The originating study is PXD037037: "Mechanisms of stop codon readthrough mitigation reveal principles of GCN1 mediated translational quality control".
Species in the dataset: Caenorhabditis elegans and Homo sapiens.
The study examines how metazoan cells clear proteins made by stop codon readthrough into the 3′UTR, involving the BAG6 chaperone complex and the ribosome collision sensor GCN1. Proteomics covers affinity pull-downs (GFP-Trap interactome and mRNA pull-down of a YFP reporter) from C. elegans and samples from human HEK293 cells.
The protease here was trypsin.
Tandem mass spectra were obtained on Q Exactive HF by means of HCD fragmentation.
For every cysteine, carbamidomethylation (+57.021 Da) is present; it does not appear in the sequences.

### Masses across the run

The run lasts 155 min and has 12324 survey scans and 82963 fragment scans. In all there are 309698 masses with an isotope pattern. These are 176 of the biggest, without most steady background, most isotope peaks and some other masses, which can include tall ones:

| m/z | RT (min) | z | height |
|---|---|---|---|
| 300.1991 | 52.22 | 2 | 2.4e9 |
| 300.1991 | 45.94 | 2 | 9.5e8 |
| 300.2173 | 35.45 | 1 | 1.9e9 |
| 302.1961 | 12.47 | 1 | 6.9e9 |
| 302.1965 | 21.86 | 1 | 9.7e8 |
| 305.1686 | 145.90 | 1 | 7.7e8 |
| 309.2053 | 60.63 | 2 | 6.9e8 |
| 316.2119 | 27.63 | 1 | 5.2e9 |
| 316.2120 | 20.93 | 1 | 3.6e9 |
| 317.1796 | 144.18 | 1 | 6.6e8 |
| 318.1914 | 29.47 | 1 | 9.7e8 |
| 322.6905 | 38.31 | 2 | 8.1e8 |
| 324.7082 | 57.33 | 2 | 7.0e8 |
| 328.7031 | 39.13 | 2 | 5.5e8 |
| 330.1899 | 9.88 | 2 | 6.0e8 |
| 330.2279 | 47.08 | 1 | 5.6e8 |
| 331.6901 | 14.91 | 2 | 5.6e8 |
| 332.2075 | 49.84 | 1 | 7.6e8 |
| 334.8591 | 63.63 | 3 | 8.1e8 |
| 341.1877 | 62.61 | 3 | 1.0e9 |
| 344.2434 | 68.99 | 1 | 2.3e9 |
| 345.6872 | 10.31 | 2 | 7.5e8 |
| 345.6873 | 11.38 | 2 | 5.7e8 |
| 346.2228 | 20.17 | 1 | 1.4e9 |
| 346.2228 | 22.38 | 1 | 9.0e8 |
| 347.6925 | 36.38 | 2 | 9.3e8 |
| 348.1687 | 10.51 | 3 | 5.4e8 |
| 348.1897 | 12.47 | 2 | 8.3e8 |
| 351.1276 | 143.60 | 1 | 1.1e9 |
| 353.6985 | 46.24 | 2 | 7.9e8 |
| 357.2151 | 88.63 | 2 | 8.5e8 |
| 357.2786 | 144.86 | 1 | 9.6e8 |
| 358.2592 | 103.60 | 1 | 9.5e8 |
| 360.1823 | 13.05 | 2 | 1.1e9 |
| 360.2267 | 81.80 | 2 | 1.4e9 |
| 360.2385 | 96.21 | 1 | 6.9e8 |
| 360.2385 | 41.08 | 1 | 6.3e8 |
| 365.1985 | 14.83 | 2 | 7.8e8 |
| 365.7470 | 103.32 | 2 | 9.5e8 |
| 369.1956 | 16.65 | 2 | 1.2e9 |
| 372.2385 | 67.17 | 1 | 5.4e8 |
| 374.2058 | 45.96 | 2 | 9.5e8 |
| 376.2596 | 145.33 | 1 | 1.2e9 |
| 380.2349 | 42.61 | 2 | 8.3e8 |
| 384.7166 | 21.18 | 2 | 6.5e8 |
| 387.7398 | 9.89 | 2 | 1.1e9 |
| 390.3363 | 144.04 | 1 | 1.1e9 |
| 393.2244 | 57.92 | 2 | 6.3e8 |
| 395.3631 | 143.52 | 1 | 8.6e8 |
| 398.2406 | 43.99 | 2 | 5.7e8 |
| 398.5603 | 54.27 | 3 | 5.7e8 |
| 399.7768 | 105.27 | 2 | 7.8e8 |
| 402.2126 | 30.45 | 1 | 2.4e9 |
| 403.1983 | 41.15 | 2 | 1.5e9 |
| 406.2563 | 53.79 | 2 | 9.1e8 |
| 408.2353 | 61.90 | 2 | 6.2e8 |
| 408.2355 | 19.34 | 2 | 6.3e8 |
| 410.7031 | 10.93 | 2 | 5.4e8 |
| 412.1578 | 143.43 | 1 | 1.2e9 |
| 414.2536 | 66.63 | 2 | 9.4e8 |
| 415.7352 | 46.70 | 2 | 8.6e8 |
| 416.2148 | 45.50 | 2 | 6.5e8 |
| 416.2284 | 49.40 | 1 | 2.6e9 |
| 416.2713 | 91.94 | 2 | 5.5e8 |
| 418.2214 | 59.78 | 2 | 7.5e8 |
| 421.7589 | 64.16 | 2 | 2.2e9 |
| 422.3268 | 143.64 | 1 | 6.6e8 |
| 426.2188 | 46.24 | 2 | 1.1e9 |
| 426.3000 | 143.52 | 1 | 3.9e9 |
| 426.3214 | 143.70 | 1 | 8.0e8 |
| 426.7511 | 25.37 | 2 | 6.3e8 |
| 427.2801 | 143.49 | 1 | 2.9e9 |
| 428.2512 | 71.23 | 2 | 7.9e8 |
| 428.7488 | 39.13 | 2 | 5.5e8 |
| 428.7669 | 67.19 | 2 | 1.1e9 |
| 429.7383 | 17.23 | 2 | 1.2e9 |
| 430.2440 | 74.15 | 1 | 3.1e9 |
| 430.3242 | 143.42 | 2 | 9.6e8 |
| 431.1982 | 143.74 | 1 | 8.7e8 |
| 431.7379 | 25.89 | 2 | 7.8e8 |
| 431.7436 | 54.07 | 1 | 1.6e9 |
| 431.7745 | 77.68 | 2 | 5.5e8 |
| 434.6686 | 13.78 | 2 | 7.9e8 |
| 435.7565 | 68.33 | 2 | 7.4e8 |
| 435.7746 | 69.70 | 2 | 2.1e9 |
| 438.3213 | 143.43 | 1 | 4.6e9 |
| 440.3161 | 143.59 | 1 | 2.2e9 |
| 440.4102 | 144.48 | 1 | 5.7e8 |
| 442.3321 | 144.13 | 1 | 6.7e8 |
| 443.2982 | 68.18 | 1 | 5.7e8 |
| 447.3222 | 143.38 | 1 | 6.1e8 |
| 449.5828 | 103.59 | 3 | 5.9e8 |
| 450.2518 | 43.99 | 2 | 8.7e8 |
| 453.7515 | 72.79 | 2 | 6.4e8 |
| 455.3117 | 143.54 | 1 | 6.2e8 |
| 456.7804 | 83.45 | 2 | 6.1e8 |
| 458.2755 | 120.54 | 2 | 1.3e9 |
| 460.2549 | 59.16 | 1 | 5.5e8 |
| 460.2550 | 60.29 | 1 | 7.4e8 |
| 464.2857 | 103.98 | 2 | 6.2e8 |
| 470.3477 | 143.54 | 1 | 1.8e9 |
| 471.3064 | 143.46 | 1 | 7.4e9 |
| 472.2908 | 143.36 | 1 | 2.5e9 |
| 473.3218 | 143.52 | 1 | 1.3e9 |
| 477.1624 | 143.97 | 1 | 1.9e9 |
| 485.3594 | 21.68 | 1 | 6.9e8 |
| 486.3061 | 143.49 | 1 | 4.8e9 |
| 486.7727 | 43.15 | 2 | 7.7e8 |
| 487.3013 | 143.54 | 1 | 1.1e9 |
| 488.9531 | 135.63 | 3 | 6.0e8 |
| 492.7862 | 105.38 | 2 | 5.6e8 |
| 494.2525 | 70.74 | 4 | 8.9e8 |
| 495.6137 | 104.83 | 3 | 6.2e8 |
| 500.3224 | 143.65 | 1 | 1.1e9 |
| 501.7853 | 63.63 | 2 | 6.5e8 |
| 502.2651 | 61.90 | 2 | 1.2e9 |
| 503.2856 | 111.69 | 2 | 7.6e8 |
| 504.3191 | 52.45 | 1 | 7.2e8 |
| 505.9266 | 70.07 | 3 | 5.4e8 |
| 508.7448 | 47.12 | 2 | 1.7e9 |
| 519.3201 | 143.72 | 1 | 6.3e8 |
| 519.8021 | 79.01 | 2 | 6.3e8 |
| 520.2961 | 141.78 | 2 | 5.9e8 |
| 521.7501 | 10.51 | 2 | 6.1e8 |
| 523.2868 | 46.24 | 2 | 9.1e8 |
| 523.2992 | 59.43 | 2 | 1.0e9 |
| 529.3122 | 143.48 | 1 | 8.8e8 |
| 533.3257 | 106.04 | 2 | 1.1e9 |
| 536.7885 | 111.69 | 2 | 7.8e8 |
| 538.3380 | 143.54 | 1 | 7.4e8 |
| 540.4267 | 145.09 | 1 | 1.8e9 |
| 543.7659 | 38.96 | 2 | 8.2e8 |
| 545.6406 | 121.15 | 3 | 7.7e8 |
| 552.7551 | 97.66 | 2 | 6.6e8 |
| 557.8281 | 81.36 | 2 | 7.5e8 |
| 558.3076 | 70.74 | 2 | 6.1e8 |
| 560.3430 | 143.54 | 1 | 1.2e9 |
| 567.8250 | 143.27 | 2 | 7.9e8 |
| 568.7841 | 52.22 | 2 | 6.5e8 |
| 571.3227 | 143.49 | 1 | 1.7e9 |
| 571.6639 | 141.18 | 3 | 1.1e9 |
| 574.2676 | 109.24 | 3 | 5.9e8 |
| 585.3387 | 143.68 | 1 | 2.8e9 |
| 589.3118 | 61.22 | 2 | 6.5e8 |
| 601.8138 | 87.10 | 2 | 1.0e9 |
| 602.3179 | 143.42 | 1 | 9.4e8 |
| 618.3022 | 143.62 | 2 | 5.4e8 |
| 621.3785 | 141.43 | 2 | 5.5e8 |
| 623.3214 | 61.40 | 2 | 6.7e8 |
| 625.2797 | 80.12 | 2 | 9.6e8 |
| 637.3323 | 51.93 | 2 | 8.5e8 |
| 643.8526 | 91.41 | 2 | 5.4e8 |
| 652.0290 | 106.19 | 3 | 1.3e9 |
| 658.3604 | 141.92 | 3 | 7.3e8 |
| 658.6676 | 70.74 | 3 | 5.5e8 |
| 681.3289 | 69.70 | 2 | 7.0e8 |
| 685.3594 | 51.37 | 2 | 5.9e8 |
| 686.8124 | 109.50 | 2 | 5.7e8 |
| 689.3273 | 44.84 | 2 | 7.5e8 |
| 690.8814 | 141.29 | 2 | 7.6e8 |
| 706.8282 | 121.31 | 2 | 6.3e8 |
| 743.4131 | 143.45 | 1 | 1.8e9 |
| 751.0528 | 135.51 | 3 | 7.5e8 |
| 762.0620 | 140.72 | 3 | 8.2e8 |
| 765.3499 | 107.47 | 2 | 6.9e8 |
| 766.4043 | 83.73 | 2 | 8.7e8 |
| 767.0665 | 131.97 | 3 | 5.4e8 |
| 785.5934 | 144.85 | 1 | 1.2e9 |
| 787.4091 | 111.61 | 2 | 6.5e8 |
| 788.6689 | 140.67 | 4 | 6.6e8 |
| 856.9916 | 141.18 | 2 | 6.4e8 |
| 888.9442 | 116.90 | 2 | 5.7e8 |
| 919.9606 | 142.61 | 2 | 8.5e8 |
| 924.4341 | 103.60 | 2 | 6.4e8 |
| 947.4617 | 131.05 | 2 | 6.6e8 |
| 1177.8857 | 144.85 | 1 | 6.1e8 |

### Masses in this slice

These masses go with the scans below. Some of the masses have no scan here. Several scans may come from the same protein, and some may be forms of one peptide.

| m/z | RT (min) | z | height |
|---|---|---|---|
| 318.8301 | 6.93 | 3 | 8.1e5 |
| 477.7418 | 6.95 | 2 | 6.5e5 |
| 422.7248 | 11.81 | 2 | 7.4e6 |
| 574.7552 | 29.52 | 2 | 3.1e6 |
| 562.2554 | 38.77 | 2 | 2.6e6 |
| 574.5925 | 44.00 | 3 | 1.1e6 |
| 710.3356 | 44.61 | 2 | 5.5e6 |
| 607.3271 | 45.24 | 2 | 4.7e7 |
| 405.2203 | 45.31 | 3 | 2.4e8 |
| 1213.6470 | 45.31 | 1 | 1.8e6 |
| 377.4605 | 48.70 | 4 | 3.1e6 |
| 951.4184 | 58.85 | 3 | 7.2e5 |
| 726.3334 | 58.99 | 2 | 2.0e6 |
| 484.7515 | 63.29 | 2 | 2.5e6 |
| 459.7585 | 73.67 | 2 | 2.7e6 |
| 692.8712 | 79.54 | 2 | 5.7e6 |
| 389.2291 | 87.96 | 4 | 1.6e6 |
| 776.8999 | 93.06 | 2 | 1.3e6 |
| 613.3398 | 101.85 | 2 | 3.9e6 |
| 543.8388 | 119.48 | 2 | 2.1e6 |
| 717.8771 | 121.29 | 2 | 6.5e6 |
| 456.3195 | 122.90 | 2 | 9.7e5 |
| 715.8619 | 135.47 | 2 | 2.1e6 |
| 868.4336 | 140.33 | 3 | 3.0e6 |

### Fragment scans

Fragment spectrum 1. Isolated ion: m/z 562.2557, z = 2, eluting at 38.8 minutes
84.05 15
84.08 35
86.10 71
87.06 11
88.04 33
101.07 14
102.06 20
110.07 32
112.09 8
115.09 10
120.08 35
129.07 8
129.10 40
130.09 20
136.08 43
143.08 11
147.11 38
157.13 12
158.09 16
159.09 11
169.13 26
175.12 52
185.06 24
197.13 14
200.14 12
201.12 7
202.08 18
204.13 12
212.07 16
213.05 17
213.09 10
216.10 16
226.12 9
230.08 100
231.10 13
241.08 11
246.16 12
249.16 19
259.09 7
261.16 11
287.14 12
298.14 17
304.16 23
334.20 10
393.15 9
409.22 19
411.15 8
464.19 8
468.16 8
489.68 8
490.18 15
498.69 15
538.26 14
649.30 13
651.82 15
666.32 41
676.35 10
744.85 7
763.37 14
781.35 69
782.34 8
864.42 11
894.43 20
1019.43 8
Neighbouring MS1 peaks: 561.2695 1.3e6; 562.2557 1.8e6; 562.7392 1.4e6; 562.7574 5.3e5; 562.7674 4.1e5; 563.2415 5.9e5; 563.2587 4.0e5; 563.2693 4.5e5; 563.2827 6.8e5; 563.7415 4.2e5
Top hit: DNIDQEYAR
Reliability: very high, 99%
Protein: TWiK family of potassium channels protein 18 (twk-18, Q18120)
Peak identities:
- b2, 230.08
- immonium L/I, 86.10
- y6, 781.35
- y1, 175.12
- immonium Y, 136.08
- y5, 666.32
- a1, 88.04
- immonium E, 102.06
- y7, 894.43
- y3, 409.22
- a2, 202.08
- b2-NH3, 213.05
- b2-H2O, 212.07
- y1-NH3, 158.09
- immonium E-H2O, 84.05
- immonium Q, 101.07
- y4, 538.26
- y5-NH3, 649.30
- y2, 246.16
- immonium N, 87.06
- immonium R-NH3, 112.09

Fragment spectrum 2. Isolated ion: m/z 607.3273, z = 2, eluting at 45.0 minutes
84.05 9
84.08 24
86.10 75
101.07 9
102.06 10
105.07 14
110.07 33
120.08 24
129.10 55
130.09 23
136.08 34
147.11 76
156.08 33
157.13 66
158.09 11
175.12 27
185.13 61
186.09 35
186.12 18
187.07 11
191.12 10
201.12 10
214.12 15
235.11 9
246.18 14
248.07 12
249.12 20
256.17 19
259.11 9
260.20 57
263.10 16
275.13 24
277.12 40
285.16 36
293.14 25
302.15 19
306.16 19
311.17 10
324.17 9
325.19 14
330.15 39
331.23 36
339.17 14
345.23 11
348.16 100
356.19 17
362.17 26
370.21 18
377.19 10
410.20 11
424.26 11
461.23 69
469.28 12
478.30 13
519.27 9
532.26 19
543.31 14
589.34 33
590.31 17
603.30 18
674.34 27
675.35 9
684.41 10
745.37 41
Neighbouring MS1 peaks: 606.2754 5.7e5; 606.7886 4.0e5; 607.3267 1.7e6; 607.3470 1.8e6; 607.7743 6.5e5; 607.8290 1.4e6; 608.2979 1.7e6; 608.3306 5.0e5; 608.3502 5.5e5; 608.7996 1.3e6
Top hit: AIANVAAAAPAHH
Reliability: very high, 99%
Protein: ATP synthase subunit e, mitochondrial (CELE_F44E5.1, Q9XU97)
Peak identities:
- immonium L/I, 86.10
- y4, 461.23
- a2, 157.13
- b2, 185.13
- y8, 745.37
- int. ANV, 285.16
- immonium H, 110.07
- y1, 156.08
- y7, 674.34
- y2, 293.14
- y2-H2O, 275.13
- int. PAH, 306.16
- b3, 256.17
- y5, 532.26
- b4, 370.21
- y6, 603.30
- int. ANVA, 356.19
- int. AAA, 214.12
- b5, 469.28
- int. AAAP, 311.17
- int. APAH, 377.19

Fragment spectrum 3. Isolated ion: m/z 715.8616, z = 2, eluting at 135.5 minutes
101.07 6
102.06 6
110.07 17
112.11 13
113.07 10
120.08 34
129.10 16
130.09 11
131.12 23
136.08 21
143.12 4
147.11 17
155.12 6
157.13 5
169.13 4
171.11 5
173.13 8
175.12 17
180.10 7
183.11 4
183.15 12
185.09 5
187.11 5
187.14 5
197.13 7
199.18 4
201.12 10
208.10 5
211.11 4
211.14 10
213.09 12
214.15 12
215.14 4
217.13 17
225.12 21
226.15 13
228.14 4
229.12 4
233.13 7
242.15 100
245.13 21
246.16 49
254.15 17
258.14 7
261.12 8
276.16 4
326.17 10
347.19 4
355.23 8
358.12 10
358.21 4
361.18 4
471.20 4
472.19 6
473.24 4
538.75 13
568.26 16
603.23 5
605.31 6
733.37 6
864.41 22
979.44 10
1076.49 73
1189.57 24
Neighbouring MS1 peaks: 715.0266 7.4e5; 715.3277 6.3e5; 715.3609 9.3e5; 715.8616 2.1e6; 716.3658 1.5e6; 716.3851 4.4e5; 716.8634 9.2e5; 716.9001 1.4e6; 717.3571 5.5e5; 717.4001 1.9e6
Top hit: IQLPDMQMIDAR
Reliability: very high, 99%
Protein: Protein unc-112 (unc-112, Q18685)
Peak identities:
- b2, 242.15
- y9, 1076.49
- y2, 246.16
- y10, 1189.57
- y7, 864.41
- b2-NH3, 225.12
- y1, 175.12
- y9^2, 538.75
- int. PD, 213.09
- int. LP-CO, 183.15
- a2, 214.15
- int. LPD, 326.17
- y8, 979.44
- int. LP, 211.14
- int. ID-CO, 201.12
- b3, 355.23
- y5, 605.31
- int. PDMQ, 472.19
- immonium Q, 101.07
- y6, 733.37
- int. PD-CO, 185.09
- int. PDMQM, 603.23
- y3, 361.18
- int. ID, 229.12

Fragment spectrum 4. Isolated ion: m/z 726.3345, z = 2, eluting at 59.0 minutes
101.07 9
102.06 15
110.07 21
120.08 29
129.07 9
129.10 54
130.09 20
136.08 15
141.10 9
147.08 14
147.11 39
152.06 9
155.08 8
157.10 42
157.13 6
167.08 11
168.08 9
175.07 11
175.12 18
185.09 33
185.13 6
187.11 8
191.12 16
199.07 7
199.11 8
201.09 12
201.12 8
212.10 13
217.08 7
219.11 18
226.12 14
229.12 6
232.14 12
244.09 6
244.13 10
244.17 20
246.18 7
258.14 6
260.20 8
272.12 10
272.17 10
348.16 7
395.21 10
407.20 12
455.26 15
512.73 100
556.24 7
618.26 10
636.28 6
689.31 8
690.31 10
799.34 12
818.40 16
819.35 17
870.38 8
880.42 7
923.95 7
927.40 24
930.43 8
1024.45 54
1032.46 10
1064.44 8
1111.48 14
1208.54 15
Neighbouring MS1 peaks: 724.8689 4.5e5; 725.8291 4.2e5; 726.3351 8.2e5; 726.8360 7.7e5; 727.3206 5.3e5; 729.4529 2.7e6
Top hit: GVSPSPGAYNDTMR
Reliability: very high, 99%
Protein: Protein unc-112 (unc-112, Q18685)
Peak identities:
- y9^2, 512.73
- y9, 1024.45
- a2, 129.10
- b2, 157.10
- int. SP, 185.09
- y8, 927.40
- y1, 175.12
- immonium Y, 136.08
- y11, 1208.54
- y10, 1111.48
- b3-H2O, 226.12
- y3, 407.20
- y6, 799.34
- int. SP-H2O, 167.08
- int. SPS, 272.12
- b3, 244.13
- y5-H2O, 618.26
- int. GA-CO, 101.07
- int. GA, 129.07
- int. VS, 187.11
- y13-NH3^2, 689.31
- b10, 930.43
- y7, 870.38
- int. PG, 155.08
- y10^2, 556.24
- int. DT, 217.08
- int. DT-H2O, 199.07
- y5, 636.28

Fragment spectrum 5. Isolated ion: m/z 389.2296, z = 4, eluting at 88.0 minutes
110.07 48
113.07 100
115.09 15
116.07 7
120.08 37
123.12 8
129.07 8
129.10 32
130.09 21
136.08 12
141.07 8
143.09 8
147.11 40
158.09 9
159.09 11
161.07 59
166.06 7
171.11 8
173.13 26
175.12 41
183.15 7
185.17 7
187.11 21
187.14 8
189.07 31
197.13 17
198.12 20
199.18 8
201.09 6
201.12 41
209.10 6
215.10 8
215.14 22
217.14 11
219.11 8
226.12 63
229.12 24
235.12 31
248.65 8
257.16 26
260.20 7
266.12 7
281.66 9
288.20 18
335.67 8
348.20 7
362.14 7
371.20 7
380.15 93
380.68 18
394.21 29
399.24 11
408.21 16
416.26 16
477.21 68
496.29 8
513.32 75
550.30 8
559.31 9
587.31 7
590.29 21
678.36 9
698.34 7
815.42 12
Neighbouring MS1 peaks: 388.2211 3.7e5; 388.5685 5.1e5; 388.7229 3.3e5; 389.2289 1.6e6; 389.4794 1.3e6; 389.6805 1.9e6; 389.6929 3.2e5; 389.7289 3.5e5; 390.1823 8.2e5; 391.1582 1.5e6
Top hit: VEIAHQHLIPQLR
Reliability: very high, 99%
Protein: Lon protease homolog, mitochondrial (lonp-1, O44952)
Peak identities:
- y4, 513.32
- immonium H, 110.07
- y1, 175.12
- a2, 201.12
- y4^2, 257.16
- b2, 229.12
- y2, 288.20
- b7^2, 408.21
- y3, 416.26
- b7, 815.42
- y3-NH3, 399.24
- b6, 678.36
- y1-NH3, 158.09
- y4-NH3, 496.29
- y4-NH3^2, 248.65
- b5, 550.30

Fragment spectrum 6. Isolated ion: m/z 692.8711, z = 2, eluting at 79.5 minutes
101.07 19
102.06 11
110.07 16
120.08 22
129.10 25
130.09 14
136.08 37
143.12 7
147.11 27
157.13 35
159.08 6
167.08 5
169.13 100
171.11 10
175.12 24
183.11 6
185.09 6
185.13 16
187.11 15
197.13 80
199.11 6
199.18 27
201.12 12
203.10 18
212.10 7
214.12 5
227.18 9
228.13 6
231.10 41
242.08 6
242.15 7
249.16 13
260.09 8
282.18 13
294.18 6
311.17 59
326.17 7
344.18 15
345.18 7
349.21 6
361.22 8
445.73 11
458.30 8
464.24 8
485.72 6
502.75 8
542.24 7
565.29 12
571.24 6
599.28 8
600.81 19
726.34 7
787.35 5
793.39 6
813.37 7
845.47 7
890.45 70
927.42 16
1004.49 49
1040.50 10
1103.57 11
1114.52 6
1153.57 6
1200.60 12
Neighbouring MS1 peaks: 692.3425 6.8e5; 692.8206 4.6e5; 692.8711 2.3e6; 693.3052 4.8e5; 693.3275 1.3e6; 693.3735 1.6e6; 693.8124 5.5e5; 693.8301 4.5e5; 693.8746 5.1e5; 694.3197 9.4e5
Top hit: ALPVNPVETDTTK
Reliability: very high, 99%
Protein: DNA polymerase alpha subunit B (div-1, Q21625)
Peak identities:
- y8, 890.45
- int. PVN, 311.17
- y9, 1004.49
- a2, 157.13
- y1, 147.11
- y1-H2O, 129.10
- y11^2, 600.81
- b2, 185.13
- y1-NH3, 130.09
- b3, 282.18
- y11, 1200.60
- y5, 565.29
- y10, 1103.57
- immonium E, 102.06
- y8^2, 445.73
- y9^2, 502.75
- y4, 464.24
- int. PVE, 326.17
- int. PVETD, 542.24
- y3, 349.21
- y7, 793.39

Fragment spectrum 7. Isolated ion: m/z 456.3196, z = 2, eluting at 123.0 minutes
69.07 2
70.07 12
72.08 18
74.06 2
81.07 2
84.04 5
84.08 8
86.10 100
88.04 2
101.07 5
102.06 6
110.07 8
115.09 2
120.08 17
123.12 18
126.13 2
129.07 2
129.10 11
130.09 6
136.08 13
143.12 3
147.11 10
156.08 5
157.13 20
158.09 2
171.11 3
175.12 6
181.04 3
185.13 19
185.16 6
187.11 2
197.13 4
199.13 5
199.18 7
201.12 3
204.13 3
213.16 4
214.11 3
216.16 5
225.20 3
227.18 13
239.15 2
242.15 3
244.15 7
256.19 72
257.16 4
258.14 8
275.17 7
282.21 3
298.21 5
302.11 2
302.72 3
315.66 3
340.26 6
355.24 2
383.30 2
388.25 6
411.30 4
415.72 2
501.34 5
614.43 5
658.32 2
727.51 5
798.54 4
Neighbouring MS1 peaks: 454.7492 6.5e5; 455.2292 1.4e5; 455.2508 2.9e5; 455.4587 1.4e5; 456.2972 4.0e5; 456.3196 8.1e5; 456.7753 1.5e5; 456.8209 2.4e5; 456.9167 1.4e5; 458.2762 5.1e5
Top hit: IALLLIQK
Reliability: very high, 99%
Protein: Lon protease homolog, mitochondrial (lonp-1, O44952)
Peak identities:
- immonium L/I, 86.10
- a2, 157.13
- b2, 185.13
- y1-H2O, 129.10
- y1, 147.11
- immonium K-NH3, 84.08
- y2-NH3, 258.14
- y2, 275.17
- int. LLL, 340.26
- y3, 388.25
- y1-NH3, 130.09
- b3, 298.21
- y6, 727.51
- immonium Q-NH3, 84.04
- y5, 614.43
- immonium Q, 101.07
- y4, 501.34
- b4, 411.30
- y2-H2O, 257.16
- y7, 798.54
- a4, 383.30
- int. LIQ, 355.24

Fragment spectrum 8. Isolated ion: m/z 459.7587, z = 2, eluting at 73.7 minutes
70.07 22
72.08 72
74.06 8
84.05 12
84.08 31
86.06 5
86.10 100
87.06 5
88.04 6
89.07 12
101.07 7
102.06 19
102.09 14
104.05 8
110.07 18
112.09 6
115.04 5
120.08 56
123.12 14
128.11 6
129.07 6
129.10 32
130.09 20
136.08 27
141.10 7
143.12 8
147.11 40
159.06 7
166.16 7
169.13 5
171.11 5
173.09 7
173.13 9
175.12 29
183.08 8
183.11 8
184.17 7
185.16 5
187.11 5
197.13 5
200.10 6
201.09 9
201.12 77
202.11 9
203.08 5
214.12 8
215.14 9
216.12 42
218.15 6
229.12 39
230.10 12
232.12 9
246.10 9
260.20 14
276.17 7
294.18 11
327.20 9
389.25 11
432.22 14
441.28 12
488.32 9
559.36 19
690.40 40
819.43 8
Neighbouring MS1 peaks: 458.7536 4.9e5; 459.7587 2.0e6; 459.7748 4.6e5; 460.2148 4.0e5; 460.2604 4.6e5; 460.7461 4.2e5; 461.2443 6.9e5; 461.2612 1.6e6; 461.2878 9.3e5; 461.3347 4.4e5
Top hit: VEMAVLTR
Reliability: very high, 99%
Protein: Proteasome subunit alpha type-4 (pas-3, Q9N599)
Peak identities:
- immonium L/I, 86.10
- a2, 201.12
- immonium V, 72.08
- y6, 690.40
- b2, 229.12
- y1, 175.12
- immonium E, 102.06
- y5, 559.36
- immonium E-H2O, 84.05
- y3, 389.25
- y4, 488.32
- immonium M, 104.05
- immonium T, 74.06
- y7, 819.43
- y2, 276.17
- immonium R-NH3, 112.09

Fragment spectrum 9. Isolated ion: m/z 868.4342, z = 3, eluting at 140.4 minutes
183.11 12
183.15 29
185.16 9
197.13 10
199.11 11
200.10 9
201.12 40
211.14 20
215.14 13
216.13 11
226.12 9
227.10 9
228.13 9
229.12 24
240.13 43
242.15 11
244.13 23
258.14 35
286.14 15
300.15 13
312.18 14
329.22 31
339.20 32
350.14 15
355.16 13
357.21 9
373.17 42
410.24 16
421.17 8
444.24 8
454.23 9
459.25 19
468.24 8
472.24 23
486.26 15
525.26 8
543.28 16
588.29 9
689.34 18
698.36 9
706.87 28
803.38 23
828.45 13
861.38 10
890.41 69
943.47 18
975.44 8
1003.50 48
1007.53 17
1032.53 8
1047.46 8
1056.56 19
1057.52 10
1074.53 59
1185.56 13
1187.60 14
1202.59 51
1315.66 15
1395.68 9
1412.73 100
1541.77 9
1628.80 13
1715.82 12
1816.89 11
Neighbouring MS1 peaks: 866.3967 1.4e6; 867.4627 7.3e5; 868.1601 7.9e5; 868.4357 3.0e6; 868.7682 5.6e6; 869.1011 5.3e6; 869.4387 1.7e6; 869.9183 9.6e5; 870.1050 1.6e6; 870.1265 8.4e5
Top hit: ISGVEVAMTSSEPIQALSNTEFHR
Reliability: very high, 99%
Protein: DNA polymerase alpha subunit B (div-1, Q21625)
Peak identities:
- y12, 1412.73
- y7, 890.41
- y9, 1074.53
- y10, 1202.59
- y8, 1003.50
- b3-H2O, 240.13
- int. SGVE, 373.17
- b2, 201.12
- b3, 258.14
- b4-H2O, 339.20
- a4, 329.22
- int. PI-CO, 183.15
- y12^2, 706.87
- int. VE, 229.12
- int. SGV, 244.13
- y6, 803.38
- int. PI, 211.14
- y3, 459.25
- y5, 689.34
- int. PIQA, 410.24
- b5, 486.26
- int. GVE, 286.14
- y2, 312.18
- y14, 1628.80
- int. EVA, 300.15
- y10-NH3, 1185.56
- b2-H2O, 183.11
- y15, 1715.82
- int. IQ, 242.15
- y16, 1816.89
- int. EP-CO, 199.11
- y13, 1541.77
- b4, 357.21
- int. EP, 227.10
- y4, 588.29
- int. QA, 200.10
- int. SGV-H2O, 226.12
- y12-NH3^2, 698.36
- b5-H2O, 468.24

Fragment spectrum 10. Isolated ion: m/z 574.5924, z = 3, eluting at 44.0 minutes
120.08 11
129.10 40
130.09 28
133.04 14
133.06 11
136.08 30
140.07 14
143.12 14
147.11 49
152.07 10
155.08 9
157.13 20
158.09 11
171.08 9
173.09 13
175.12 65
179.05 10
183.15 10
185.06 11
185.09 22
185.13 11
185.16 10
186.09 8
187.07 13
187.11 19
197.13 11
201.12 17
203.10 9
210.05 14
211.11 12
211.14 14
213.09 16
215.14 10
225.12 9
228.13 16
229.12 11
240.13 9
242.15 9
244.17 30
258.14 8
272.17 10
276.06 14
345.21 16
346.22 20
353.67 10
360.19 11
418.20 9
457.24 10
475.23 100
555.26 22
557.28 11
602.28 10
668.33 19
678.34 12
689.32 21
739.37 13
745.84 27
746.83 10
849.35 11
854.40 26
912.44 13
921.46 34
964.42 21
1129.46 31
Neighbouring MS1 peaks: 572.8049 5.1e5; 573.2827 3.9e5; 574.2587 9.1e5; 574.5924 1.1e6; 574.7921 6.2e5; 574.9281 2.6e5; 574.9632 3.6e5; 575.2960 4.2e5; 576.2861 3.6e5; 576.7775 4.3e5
Top hit: ETADRLADCDVGQDR selected as M+1
Reliability: high, 90%
Protein: DEAD-box ATP-dependent RNA helicase rde-12 (rde-12, P90897)
Peak identities:
- y4, 475.23
- y1, 175.12
- b10-H2O, 1129.46
- y13^2, 745.84
- b8-H2O, 854.40
- b5-H2O, 555.26
- y6, 689.32
- b6-H2O, 668.33
- b2-H2O, 213.09
- immonium C(cam), 133.04
- b7-H2O, 739.37
- y7, 849.35
- y1-NH3, 158.09
- y5-NH3, 557.28
- y3, 418.20
- a2, 203.10

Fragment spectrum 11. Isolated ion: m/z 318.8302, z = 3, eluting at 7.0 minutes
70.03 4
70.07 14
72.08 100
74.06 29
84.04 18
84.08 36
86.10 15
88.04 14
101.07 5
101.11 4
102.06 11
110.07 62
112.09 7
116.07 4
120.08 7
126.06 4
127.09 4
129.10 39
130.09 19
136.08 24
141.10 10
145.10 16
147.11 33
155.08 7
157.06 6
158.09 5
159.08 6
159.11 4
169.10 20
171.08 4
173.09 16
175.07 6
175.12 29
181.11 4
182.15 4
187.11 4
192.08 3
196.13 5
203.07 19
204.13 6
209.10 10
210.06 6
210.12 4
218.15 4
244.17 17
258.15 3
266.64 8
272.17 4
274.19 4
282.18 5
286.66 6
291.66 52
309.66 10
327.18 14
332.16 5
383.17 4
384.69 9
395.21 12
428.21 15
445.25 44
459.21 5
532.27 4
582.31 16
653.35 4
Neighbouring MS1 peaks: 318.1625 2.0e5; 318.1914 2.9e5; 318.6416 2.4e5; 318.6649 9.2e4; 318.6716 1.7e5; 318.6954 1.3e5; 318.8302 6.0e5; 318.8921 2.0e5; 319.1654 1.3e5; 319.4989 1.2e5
Top hit: VSDAHGNVR
Reliability: very high, 99%
Protein: Protein unc-112 (unc-112, Q18685)
Peak identities:
- immonium V, 72.08
- immonium H, 110.07
- y5^2, 291.66
- y4, 445.25
- y1, 175.12
- b2-H2O, 169.10
- int. SD, 203.07
- y5, 582.31
- y8^2, 428.21
- immonium D, 88.04
- y6^2, 327.18
- int. AH, 209.10
- y7^2, 384.69
- immonium R-NH3, 112.09
- int. SD-CO, 175.07
- y1-NH3, 158.09
- y6, 653.35
- a2, 159.11
- y2, 274.19
- b2, 187.11
- int. AH-CO, 181.11

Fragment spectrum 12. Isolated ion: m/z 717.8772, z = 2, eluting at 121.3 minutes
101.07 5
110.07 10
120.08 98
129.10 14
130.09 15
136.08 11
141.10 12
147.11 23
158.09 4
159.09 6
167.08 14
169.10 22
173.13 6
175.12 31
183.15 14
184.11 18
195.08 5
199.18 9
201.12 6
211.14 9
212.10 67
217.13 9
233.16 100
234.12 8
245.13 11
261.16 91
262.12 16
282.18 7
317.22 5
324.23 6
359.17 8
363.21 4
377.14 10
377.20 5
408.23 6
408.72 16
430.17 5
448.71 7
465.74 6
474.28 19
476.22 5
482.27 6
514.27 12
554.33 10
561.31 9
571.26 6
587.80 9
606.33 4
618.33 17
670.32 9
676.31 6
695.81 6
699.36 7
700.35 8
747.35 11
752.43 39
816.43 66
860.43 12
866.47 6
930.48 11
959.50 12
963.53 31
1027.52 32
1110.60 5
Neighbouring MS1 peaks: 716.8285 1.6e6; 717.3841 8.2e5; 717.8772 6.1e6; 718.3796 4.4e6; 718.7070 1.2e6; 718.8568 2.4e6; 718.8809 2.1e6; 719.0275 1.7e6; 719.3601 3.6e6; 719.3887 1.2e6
Top hit: FLFPNPTGPM(+15.99)AVK
Reliability: very high, 99%
Protein: GOST seven transmembrane domain-containing protein (C52B9.4, Q22938)
Peak identities:
- a2, 233.16
- immonium F, 120.08
- b2, 261.16
- int. PN, 212.10
- y8, 816.43
- y8-CH4SO, 752.43
- y10, 1027.52
- y10-CH4SO, 963.53
- y1, 147.11
- int. PN-CO, 184.11
- y6, 618.33
- y8^2, 408.72
- y1-NH3, 130.09
- y1-H2O, 129.10
- y10^2, 514.27
- y9, 930.48
- int. FP, 245.13
- y6-CH4SO, 554.33
- y11^2, 587.80
- y5, 561.31
- int. FP-CO, 217.13
- int. FPN, 359.17
- b6-NH3, 699.36
- y9^2, 465.74
- y9-CH4SO, 866.47
- y10-CH4SO^2, 482.27
- int. PTGPM(+15.99)A, 571.26
- b3, 408.23
- y11-CH4SO, 1110.60
- y3, 317.22

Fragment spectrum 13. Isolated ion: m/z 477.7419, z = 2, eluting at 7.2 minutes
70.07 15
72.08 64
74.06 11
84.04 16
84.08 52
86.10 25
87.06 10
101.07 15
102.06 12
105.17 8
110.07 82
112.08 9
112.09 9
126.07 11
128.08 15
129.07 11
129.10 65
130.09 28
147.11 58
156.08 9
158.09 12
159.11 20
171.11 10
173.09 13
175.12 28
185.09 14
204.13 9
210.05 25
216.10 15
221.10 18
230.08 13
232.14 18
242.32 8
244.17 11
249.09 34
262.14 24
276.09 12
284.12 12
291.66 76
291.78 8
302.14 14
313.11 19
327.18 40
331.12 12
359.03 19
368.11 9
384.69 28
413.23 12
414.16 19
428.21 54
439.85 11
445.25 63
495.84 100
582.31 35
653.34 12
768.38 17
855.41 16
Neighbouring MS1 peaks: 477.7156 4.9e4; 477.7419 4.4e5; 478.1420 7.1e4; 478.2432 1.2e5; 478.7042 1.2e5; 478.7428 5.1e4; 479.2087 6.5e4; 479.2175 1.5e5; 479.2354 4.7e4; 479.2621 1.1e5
Same neutral mass as scan 11, at another charge and at about the same time. The peaks in common include scan 11's y1, y4, y5, y5^2, y6, y6^2, y7^2 and y8^2.
Top hit: VSDAHGNVR
Reliability: very high, 99%
Protein: Protein unc-112 (unc-112, Q18685)
Peak identities:
- immonium H, 110.07
- y5^2, 291.66
- immonium V, 72.08
- y4, 445.25
- y8^2, 428.21
- y6^2, 327.18
- y5, 582.31
- y7^2, 384.69
- y1, 175.12
- a2, 159.11
- y7, 768.38
- y8, 855.41
- b3, 302.14
- y6, 653.34
- y1-NH3, 158.09
- b3-H2O, 284.12
- immonium N, 87.06
- immonium R-NH3, 112.09

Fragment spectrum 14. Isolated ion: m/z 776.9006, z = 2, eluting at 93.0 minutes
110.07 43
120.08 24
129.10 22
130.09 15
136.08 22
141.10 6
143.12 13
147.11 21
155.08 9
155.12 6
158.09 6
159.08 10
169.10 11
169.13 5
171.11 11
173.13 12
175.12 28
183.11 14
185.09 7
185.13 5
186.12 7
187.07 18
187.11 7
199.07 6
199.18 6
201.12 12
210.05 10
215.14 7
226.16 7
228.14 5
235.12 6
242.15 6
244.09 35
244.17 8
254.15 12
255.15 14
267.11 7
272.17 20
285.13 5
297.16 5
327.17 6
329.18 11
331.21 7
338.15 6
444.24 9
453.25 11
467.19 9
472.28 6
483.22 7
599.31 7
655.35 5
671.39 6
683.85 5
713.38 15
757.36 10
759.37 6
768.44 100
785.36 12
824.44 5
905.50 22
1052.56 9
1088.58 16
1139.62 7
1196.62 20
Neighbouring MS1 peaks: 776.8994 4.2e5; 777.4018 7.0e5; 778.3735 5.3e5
Top hit: DAGLGSFHPAQSIPR
Reliability: very high, 99%
Protein: GOST seven transmembrane domain-containing protein (C52B9.4, Q22938)
Peak identities:
- y7, 768.44
- immonium H, 110.07
- b3, 244.09
- y1, 175.12
- immonium F, 120.08
- y8, 905.50
- y2, 272.17
- y11, 1196.62
- b2, 187.07
- y2-NH3, 255.15
- int. SI-H2O, 183.11
- int. GL-CO, 143.12
- b8, 785.36
- int. SI-CO, 173.13
- int. SI, 201.12
- int. GL, 171.11
- int. PA, 169.10
- y8^2, 453.25
- int. QSI, 329.18
- a2, 159.08
- y9, 1052.56
- y8-H2O^2, 444.24
- b6-H2O, 483.22
- int. HP, 235.12
- y1-NH3, 158.09
- y4, 472.28
- int. PA-CO, 141.10
- int. AGL, 242.15
- y6, 671.39
- y12^2, 655.35
- int. FH, 285.13
- int. PAQ, 297.16
- int. GLG, 228.14
- y13^2, 683.85

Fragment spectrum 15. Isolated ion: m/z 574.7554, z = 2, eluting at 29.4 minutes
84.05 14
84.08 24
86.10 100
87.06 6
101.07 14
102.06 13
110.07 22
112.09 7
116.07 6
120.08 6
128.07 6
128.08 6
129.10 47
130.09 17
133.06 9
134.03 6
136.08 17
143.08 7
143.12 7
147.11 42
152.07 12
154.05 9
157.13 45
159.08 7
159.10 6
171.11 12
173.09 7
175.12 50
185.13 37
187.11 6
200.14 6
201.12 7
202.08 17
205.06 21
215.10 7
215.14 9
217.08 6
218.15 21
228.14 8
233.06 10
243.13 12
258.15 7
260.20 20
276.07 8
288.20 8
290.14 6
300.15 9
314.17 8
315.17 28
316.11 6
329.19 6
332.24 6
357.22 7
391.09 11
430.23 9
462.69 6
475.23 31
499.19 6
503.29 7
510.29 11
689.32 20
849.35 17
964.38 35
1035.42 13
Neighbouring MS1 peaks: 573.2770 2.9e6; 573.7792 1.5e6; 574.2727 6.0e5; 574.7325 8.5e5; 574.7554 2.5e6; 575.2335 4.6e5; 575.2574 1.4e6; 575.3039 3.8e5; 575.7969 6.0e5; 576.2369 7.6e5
Top hit: LADCDVGQDR
Reliability: very high, 99%
Protein: DEAD-box ATP-dependent RNA helicase rde-12 (rde-12, P90897)
Peak identities:
- immonium L/I, 86.10
- y1, 175.12
- a2, 157.13
- b2, 185.13
- y8, 964.38
- y4, 475.23
- y6, 689.32
- y7, 849.35
- immonium Q-NH3, 84.05
- immonium Q, 101.07
- y9, 1035.42
- int. DCD, 391.09
- b3, 300.15
- immonium R-NH3, 112.09
- y2, 290.14

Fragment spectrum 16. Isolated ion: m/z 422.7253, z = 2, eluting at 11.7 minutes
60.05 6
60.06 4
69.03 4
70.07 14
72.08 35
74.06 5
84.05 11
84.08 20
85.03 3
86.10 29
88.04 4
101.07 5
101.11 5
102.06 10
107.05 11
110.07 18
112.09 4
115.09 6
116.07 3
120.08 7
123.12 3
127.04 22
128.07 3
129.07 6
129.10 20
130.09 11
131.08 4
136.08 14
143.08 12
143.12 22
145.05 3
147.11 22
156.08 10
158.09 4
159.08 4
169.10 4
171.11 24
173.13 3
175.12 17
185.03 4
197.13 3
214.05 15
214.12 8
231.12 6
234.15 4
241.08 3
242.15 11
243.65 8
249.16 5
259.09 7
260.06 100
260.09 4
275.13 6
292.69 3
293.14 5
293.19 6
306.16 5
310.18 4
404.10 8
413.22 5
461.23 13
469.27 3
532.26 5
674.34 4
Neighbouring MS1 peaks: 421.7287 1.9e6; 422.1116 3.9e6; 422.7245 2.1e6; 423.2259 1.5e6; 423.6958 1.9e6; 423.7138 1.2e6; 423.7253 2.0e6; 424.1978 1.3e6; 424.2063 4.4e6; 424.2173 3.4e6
Compared with scan 2, this peptide measures about 369.20 Da lighter. Recurring here: that scan's y1, y2, y4, y5 and y7.
Top hit: VAAAAPAHH
Reliability: moderate, 80%
Next best: anything else (very low, 20%)
Protein: ATP synthase subunit e, mitochondrial (CELE_F44E5.1, Q9XU97), if the peptide is right
Peak identities:
- immonium V, 72.08
- b2, 171.11
- a2, 143.12
- immonium H, 110.07
- immonium P, 70.07
- y4, 461.23
- b3, 242.15
- y1, 156.08
- int. AAA, 214.12
- y2-H2O, 275.13
- y4^2, 231.12
- int. PAH, 306.16
- y5, 532.26
- y2, 293.14
- y7, 674.34

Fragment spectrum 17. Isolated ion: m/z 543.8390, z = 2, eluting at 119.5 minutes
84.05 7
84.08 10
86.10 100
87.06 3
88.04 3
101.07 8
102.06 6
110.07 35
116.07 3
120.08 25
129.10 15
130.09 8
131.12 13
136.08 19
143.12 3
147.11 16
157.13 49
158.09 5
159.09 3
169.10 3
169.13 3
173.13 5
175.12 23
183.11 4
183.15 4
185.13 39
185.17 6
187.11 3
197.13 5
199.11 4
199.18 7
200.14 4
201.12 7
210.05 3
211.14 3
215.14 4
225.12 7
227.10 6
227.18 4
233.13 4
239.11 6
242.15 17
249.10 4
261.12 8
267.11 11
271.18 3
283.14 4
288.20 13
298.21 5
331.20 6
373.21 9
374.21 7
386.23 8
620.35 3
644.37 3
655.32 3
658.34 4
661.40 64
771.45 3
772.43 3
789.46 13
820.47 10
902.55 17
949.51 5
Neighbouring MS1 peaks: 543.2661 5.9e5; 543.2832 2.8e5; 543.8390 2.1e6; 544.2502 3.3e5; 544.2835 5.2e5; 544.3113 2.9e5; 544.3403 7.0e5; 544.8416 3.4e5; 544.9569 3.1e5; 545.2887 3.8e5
Top hit: AILQPYILR
Reliability: very high, 98%
Protein: SWI/SNF-related matrix-associated actin-dependent regulator of chromatin subfamily A containing DEAD/H box 1 homolog (smrd-1, G5EDG2)
Peak identities:
- immonium L/I, 86.10
- y5, 661.40
- a2, 157.13
- b2, 185.13
- y1, 175.12
- immonium Y, 136.08
- y7, 902.55
- int. LQ, 242.15
- y2, 288.20
- y6, 789.46
- int. PY, 261.12
- immonium Q, 101.07
- immonium Q-NH3, 84.05
- int. IL-CO, 199.18
- int. PYI, 374.21
- y5^2, 331.20
- b3, 298.21
- y1-NH3, 158.09
- int. PY-CO, 233.13
- int. IL, 227.18
- y5-NH3, 644.37
- y6-NH3, 772.43
- y2-NH3, 271.18

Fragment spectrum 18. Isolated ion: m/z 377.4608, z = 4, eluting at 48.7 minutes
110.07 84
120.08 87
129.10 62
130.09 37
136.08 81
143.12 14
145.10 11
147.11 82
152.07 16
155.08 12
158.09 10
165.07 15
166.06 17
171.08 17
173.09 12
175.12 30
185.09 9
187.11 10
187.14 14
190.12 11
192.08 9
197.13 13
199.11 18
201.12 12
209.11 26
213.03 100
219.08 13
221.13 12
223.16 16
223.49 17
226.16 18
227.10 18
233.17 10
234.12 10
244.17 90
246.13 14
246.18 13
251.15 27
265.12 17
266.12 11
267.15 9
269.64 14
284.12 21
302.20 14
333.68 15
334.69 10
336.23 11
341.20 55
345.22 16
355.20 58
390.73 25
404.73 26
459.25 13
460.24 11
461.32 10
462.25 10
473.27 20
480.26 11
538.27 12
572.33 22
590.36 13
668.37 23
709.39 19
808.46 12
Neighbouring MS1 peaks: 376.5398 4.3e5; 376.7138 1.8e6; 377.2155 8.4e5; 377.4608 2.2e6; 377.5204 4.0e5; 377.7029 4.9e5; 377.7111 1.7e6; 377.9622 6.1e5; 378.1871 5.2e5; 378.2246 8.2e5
Top hit: AHIHIHVPEGATPK
Reliability: very high, 99%
Protein: Lon protease homolog, mitochondrial (lonp-1, O44952)
Peak identities:
- y2, 244.17
- immonium H, 110.07
- y1, 147.11
- y1-H2O, 129.10
- b6^2, 355.20
- y1-NH3, 130.09
- b2, 209.11
- b7^2, 404.73
- b5, 572.33
- int. PEG, 284.12
- y5, 473.27
- b6, 709.39
- y2-H2O, 226.16
- y3, 345.22
- b4, 459.25
- b7, 808.46

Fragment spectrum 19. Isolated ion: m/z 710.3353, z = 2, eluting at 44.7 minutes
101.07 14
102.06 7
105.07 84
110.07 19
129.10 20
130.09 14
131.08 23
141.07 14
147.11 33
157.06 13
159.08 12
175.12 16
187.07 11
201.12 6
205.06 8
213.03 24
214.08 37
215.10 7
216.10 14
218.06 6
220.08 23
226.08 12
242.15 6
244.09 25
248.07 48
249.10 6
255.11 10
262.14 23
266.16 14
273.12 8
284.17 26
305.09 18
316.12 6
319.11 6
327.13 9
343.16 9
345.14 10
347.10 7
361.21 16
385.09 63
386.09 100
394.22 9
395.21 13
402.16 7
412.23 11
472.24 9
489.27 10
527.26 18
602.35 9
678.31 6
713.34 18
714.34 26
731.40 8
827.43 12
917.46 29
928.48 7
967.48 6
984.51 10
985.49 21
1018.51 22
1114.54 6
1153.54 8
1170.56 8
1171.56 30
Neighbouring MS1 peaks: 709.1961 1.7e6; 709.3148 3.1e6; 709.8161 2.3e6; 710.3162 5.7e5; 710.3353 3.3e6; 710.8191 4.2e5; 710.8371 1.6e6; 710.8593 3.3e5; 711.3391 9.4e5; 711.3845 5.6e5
Top hit: GTNETGEELQVDK
Reliability: very high, 99%
Protein: DNA polymerase alpha subunit B (div-1, Q21625)
Peak identities:
- y1, 147.11
- y8, 917.46
- y2, 262.14
- a2, 131.08
- y9, 1018.51
- y1-H2O, 129.10
- y3, 361.21
- b2-H2O, 141.07
- immonium Q, 101.07
- y1-NH3, 130.09
- b2, 159.08
- b3-H2O, 255.11
- int. TNE, 345.14
- y4, 489.27
- int. QVD, 343.16
- y5, 602.35
- y4-NH3, 472.24
- int. TNE-H2O, 327.13
- y6, 731.40
- b3, 273.12
- immonium E, 102.06
- b4, 402.16
- int. GEE, 316.12
Likely co-fragmented peptide: SCGEGTIWDQHK, 2+, precursor 709.31. Ions: b2 248.07, y2 284.17, b3 305.09, y3 412.23, y4 527.26, y5 713.34, y10 1170.56

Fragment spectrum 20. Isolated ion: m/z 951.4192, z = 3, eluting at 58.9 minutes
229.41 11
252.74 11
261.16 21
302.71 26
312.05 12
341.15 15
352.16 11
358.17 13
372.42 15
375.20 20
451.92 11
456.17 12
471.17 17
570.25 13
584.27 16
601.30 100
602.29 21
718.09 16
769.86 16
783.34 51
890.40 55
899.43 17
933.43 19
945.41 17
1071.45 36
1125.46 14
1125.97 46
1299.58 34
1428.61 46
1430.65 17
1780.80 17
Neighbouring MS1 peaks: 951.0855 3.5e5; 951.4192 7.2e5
Top hit: ALNEAREDGEVDEHVDPEEDPENNK selected as M+2
Reliability: high, 90%
Protein: TWiK family of potassium channels protein 18 (twk-18, Q18120)
Peak identities:
- y5, 601.30
- b16^2, 890.40
- b14^2, 783.34
- b20^2+i, 1125.97
- b13, 1428.61
- y9, 1071.45
- b12, 1299.58
- y2, 261.16
- y3, 375.20
- int. DPEE, 471.17
- b8, 899.43
- y5-NH3, 584.27
- int. PEN, 341.15
- b20^2, 1125.46
- y3-NH3, 358.17
- int. DPEN, 456.17
- int. HVD, 352.16

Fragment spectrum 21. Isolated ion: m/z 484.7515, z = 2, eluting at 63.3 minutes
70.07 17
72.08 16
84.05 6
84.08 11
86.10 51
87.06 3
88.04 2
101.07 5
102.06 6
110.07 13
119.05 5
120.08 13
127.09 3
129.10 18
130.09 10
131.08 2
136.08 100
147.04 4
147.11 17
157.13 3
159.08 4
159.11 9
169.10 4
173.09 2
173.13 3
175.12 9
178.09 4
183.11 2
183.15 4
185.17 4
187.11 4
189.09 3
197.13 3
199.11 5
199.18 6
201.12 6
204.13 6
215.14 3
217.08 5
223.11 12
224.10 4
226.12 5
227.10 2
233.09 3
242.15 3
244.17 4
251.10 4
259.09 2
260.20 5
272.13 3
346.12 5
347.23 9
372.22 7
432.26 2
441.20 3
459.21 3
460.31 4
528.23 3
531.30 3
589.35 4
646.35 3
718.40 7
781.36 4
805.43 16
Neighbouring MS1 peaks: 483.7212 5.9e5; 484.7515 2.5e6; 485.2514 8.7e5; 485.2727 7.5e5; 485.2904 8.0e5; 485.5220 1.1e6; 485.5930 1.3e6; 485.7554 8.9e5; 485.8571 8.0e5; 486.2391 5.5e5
Top hit: YSEELSLK
Reliability: very high, 99%
Protein: Protein unc-112 (unc-112, Q18685)
Peak identities:
- immonium Y, 136.08
- immonium L/I, 86.10
- y1-H2O, 129.10
- y1, 147.11
- y7, 805.43
- a2, 223.11
- immonium K-NH3, 84.08
- y1-NH3, 130.09
- y3, 347.23
- y6, 718.40
- int. LS, 201.12
- immonium E, 102.06
- immonium E-H2O, 84.05
- y2, 260.20
- int. SEE, 346.12
- int. SE, 217.08
- y4, 460.31
- b2, 251.10
- y5, 589.35
- b2-H2O, 233.09
- int. LS-CO, 173.13
- int. SE-CO, 189.09
- int. SEEL, 459.21
- int. LS-H2O, 183.11
- int. EE, 259.09

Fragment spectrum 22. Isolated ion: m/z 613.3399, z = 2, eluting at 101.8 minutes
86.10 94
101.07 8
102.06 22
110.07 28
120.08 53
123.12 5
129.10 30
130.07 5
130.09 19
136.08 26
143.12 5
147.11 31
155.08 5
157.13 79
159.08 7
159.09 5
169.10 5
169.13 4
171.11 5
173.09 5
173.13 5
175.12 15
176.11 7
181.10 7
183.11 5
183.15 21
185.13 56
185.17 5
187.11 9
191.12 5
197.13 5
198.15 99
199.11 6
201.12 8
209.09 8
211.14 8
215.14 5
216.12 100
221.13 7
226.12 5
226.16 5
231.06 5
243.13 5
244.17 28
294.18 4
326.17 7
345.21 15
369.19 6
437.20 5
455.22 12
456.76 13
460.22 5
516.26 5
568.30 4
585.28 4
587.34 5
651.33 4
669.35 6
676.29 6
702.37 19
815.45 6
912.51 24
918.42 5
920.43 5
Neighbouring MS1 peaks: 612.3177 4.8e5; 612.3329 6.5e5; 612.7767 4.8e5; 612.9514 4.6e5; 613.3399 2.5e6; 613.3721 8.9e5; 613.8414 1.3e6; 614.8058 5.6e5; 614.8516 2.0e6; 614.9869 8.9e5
Top hit: ALEPIDEITPK
Reliability: very high, 99%
Protein: Lon protease homolog, mitochondrial (lonp-1, O44952)
Peak identities:
- immonium L/I, 86.10
- a2, 157.13
- b2, 185.13
- y1, 147.11
- y1-H2O, 129.10
- y2, 244.17
- y8, 912.51
- immonium E, 102.06
- y6, 702.37
- y1-NH3, 130.09
- y3, 345.21
- y8^2, 456.76
- int. EPID, 455.22
- int. PID, 326.17
- int. PIDEIT, 669.35
- y7, 815.45
- y5, 587.34
- y2-H2O, 226.16
- int. PIDEI, 568.30

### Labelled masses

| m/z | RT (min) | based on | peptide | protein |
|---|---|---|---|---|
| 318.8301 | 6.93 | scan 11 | VSDAHGNVR | unc-112 |
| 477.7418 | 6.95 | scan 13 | VSDAHGNVR | unc-112 |
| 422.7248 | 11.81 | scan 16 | VAAAAPAHH (uncertain) | ATP synthase subunit e, mitochondrial (Q9XU97), if the peptide is right |
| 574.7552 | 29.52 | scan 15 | LADCDVGQDR | rde-12 |
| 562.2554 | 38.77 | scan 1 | DNIDQEYAR | twk-18 |
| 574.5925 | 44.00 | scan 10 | ETADRLADCDVGQDR selected as M+1 | rde-12 |
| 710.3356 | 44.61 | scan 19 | GTNETGEELQVDK | div-1 |
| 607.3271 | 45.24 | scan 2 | AIANVAAAAPAHH | ATP synthase subunit e, mitochondrial (Q9XU97) |
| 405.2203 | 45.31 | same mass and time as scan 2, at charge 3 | AIANVAAAAPAHH | ATP synthase subunit e, mitochondrial (Q9XU97) |
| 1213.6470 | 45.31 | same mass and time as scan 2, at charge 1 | AIANVAAAAPAHH | ATP synthase subunit e, mitochondrial (Q9XU97) |
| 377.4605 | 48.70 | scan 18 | AHIHIHVPEGATPK | lonp-1 |
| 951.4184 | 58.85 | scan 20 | ALNEAREDGEVDEHVDPEEDPENNK selected as M+2 | twk-18 |
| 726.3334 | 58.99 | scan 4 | GVSPSPGAYNDTMR | unc-112 |
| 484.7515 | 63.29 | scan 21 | YSEELSLK | unc-112 |
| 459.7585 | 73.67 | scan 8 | VEMAVLTR | pas-3 |
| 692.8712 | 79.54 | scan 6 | ALPVNPVETDTTK | div-1 |
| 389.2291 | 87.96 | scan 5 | VEIAHQHLIPQLR | lonp-1 |
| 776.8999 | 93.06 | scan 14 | DAGLGSFHPAQSIPR | C52B9.4 |
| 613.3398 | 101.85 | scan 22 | ALEPIDEITPK | lonp-1 |
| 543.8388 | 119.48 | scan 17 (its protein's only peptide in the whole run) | AILQPYILR | smrd-1 (rests on one peptide) |
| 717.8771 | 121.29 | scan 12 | FLFPNPTGPM(+15.99)AVK | C52B9.4 |
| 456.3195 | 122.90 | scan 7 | IALLLIQK | lonp-1 |
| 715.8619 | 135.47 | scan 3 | IQLPDMQMIDAR | unc-112 |
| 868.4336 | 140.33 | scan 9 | ISGVEVAMTSSEPIQALSNTEFHR | div-1 |

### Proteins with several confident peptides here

- Scans 1 and 20: 2 peptides of TWiK family of potassium channels protein 18 (twk-18, Q18120). These scans cover residues 314-347 of its 461 residues.
- Scans 3, 4, 11, 13 and 21: 4 peptides of Protein unc-112 (unc-112, Q18685). These scans cover residues 98-109, 131-138, 222-235 and 580-588 of its 720 residues.
- Scans 5, 7, 18 and 22: 4 peptides of Lon protease homolog, mitochondrial (lonp-1, O44952). These scans cover residues 182-192, 350-357, 657-669 and 861-874 of its 971 residues.
- Scans 6, 9 and 19: 3 peptides of DNA polymerase alpha subunit B (div-1, Q21625). These scans cover residues 291-303, 309-321 and 446-469 of its 581 residues.
- Scans 10 and 15: 2 peptides of DEAD-box ATP-dependent RNA helicase rde-12 (rde-12, P90897). These scans cover residues 352-366 of its 959 residues.
- Scans 12 and 14: 2 peptides of GOST seven transmembrane domain-containing protein (C52B9.4, Q22938). These scans cover residues 131-143 and 156-170 of its 558 residues.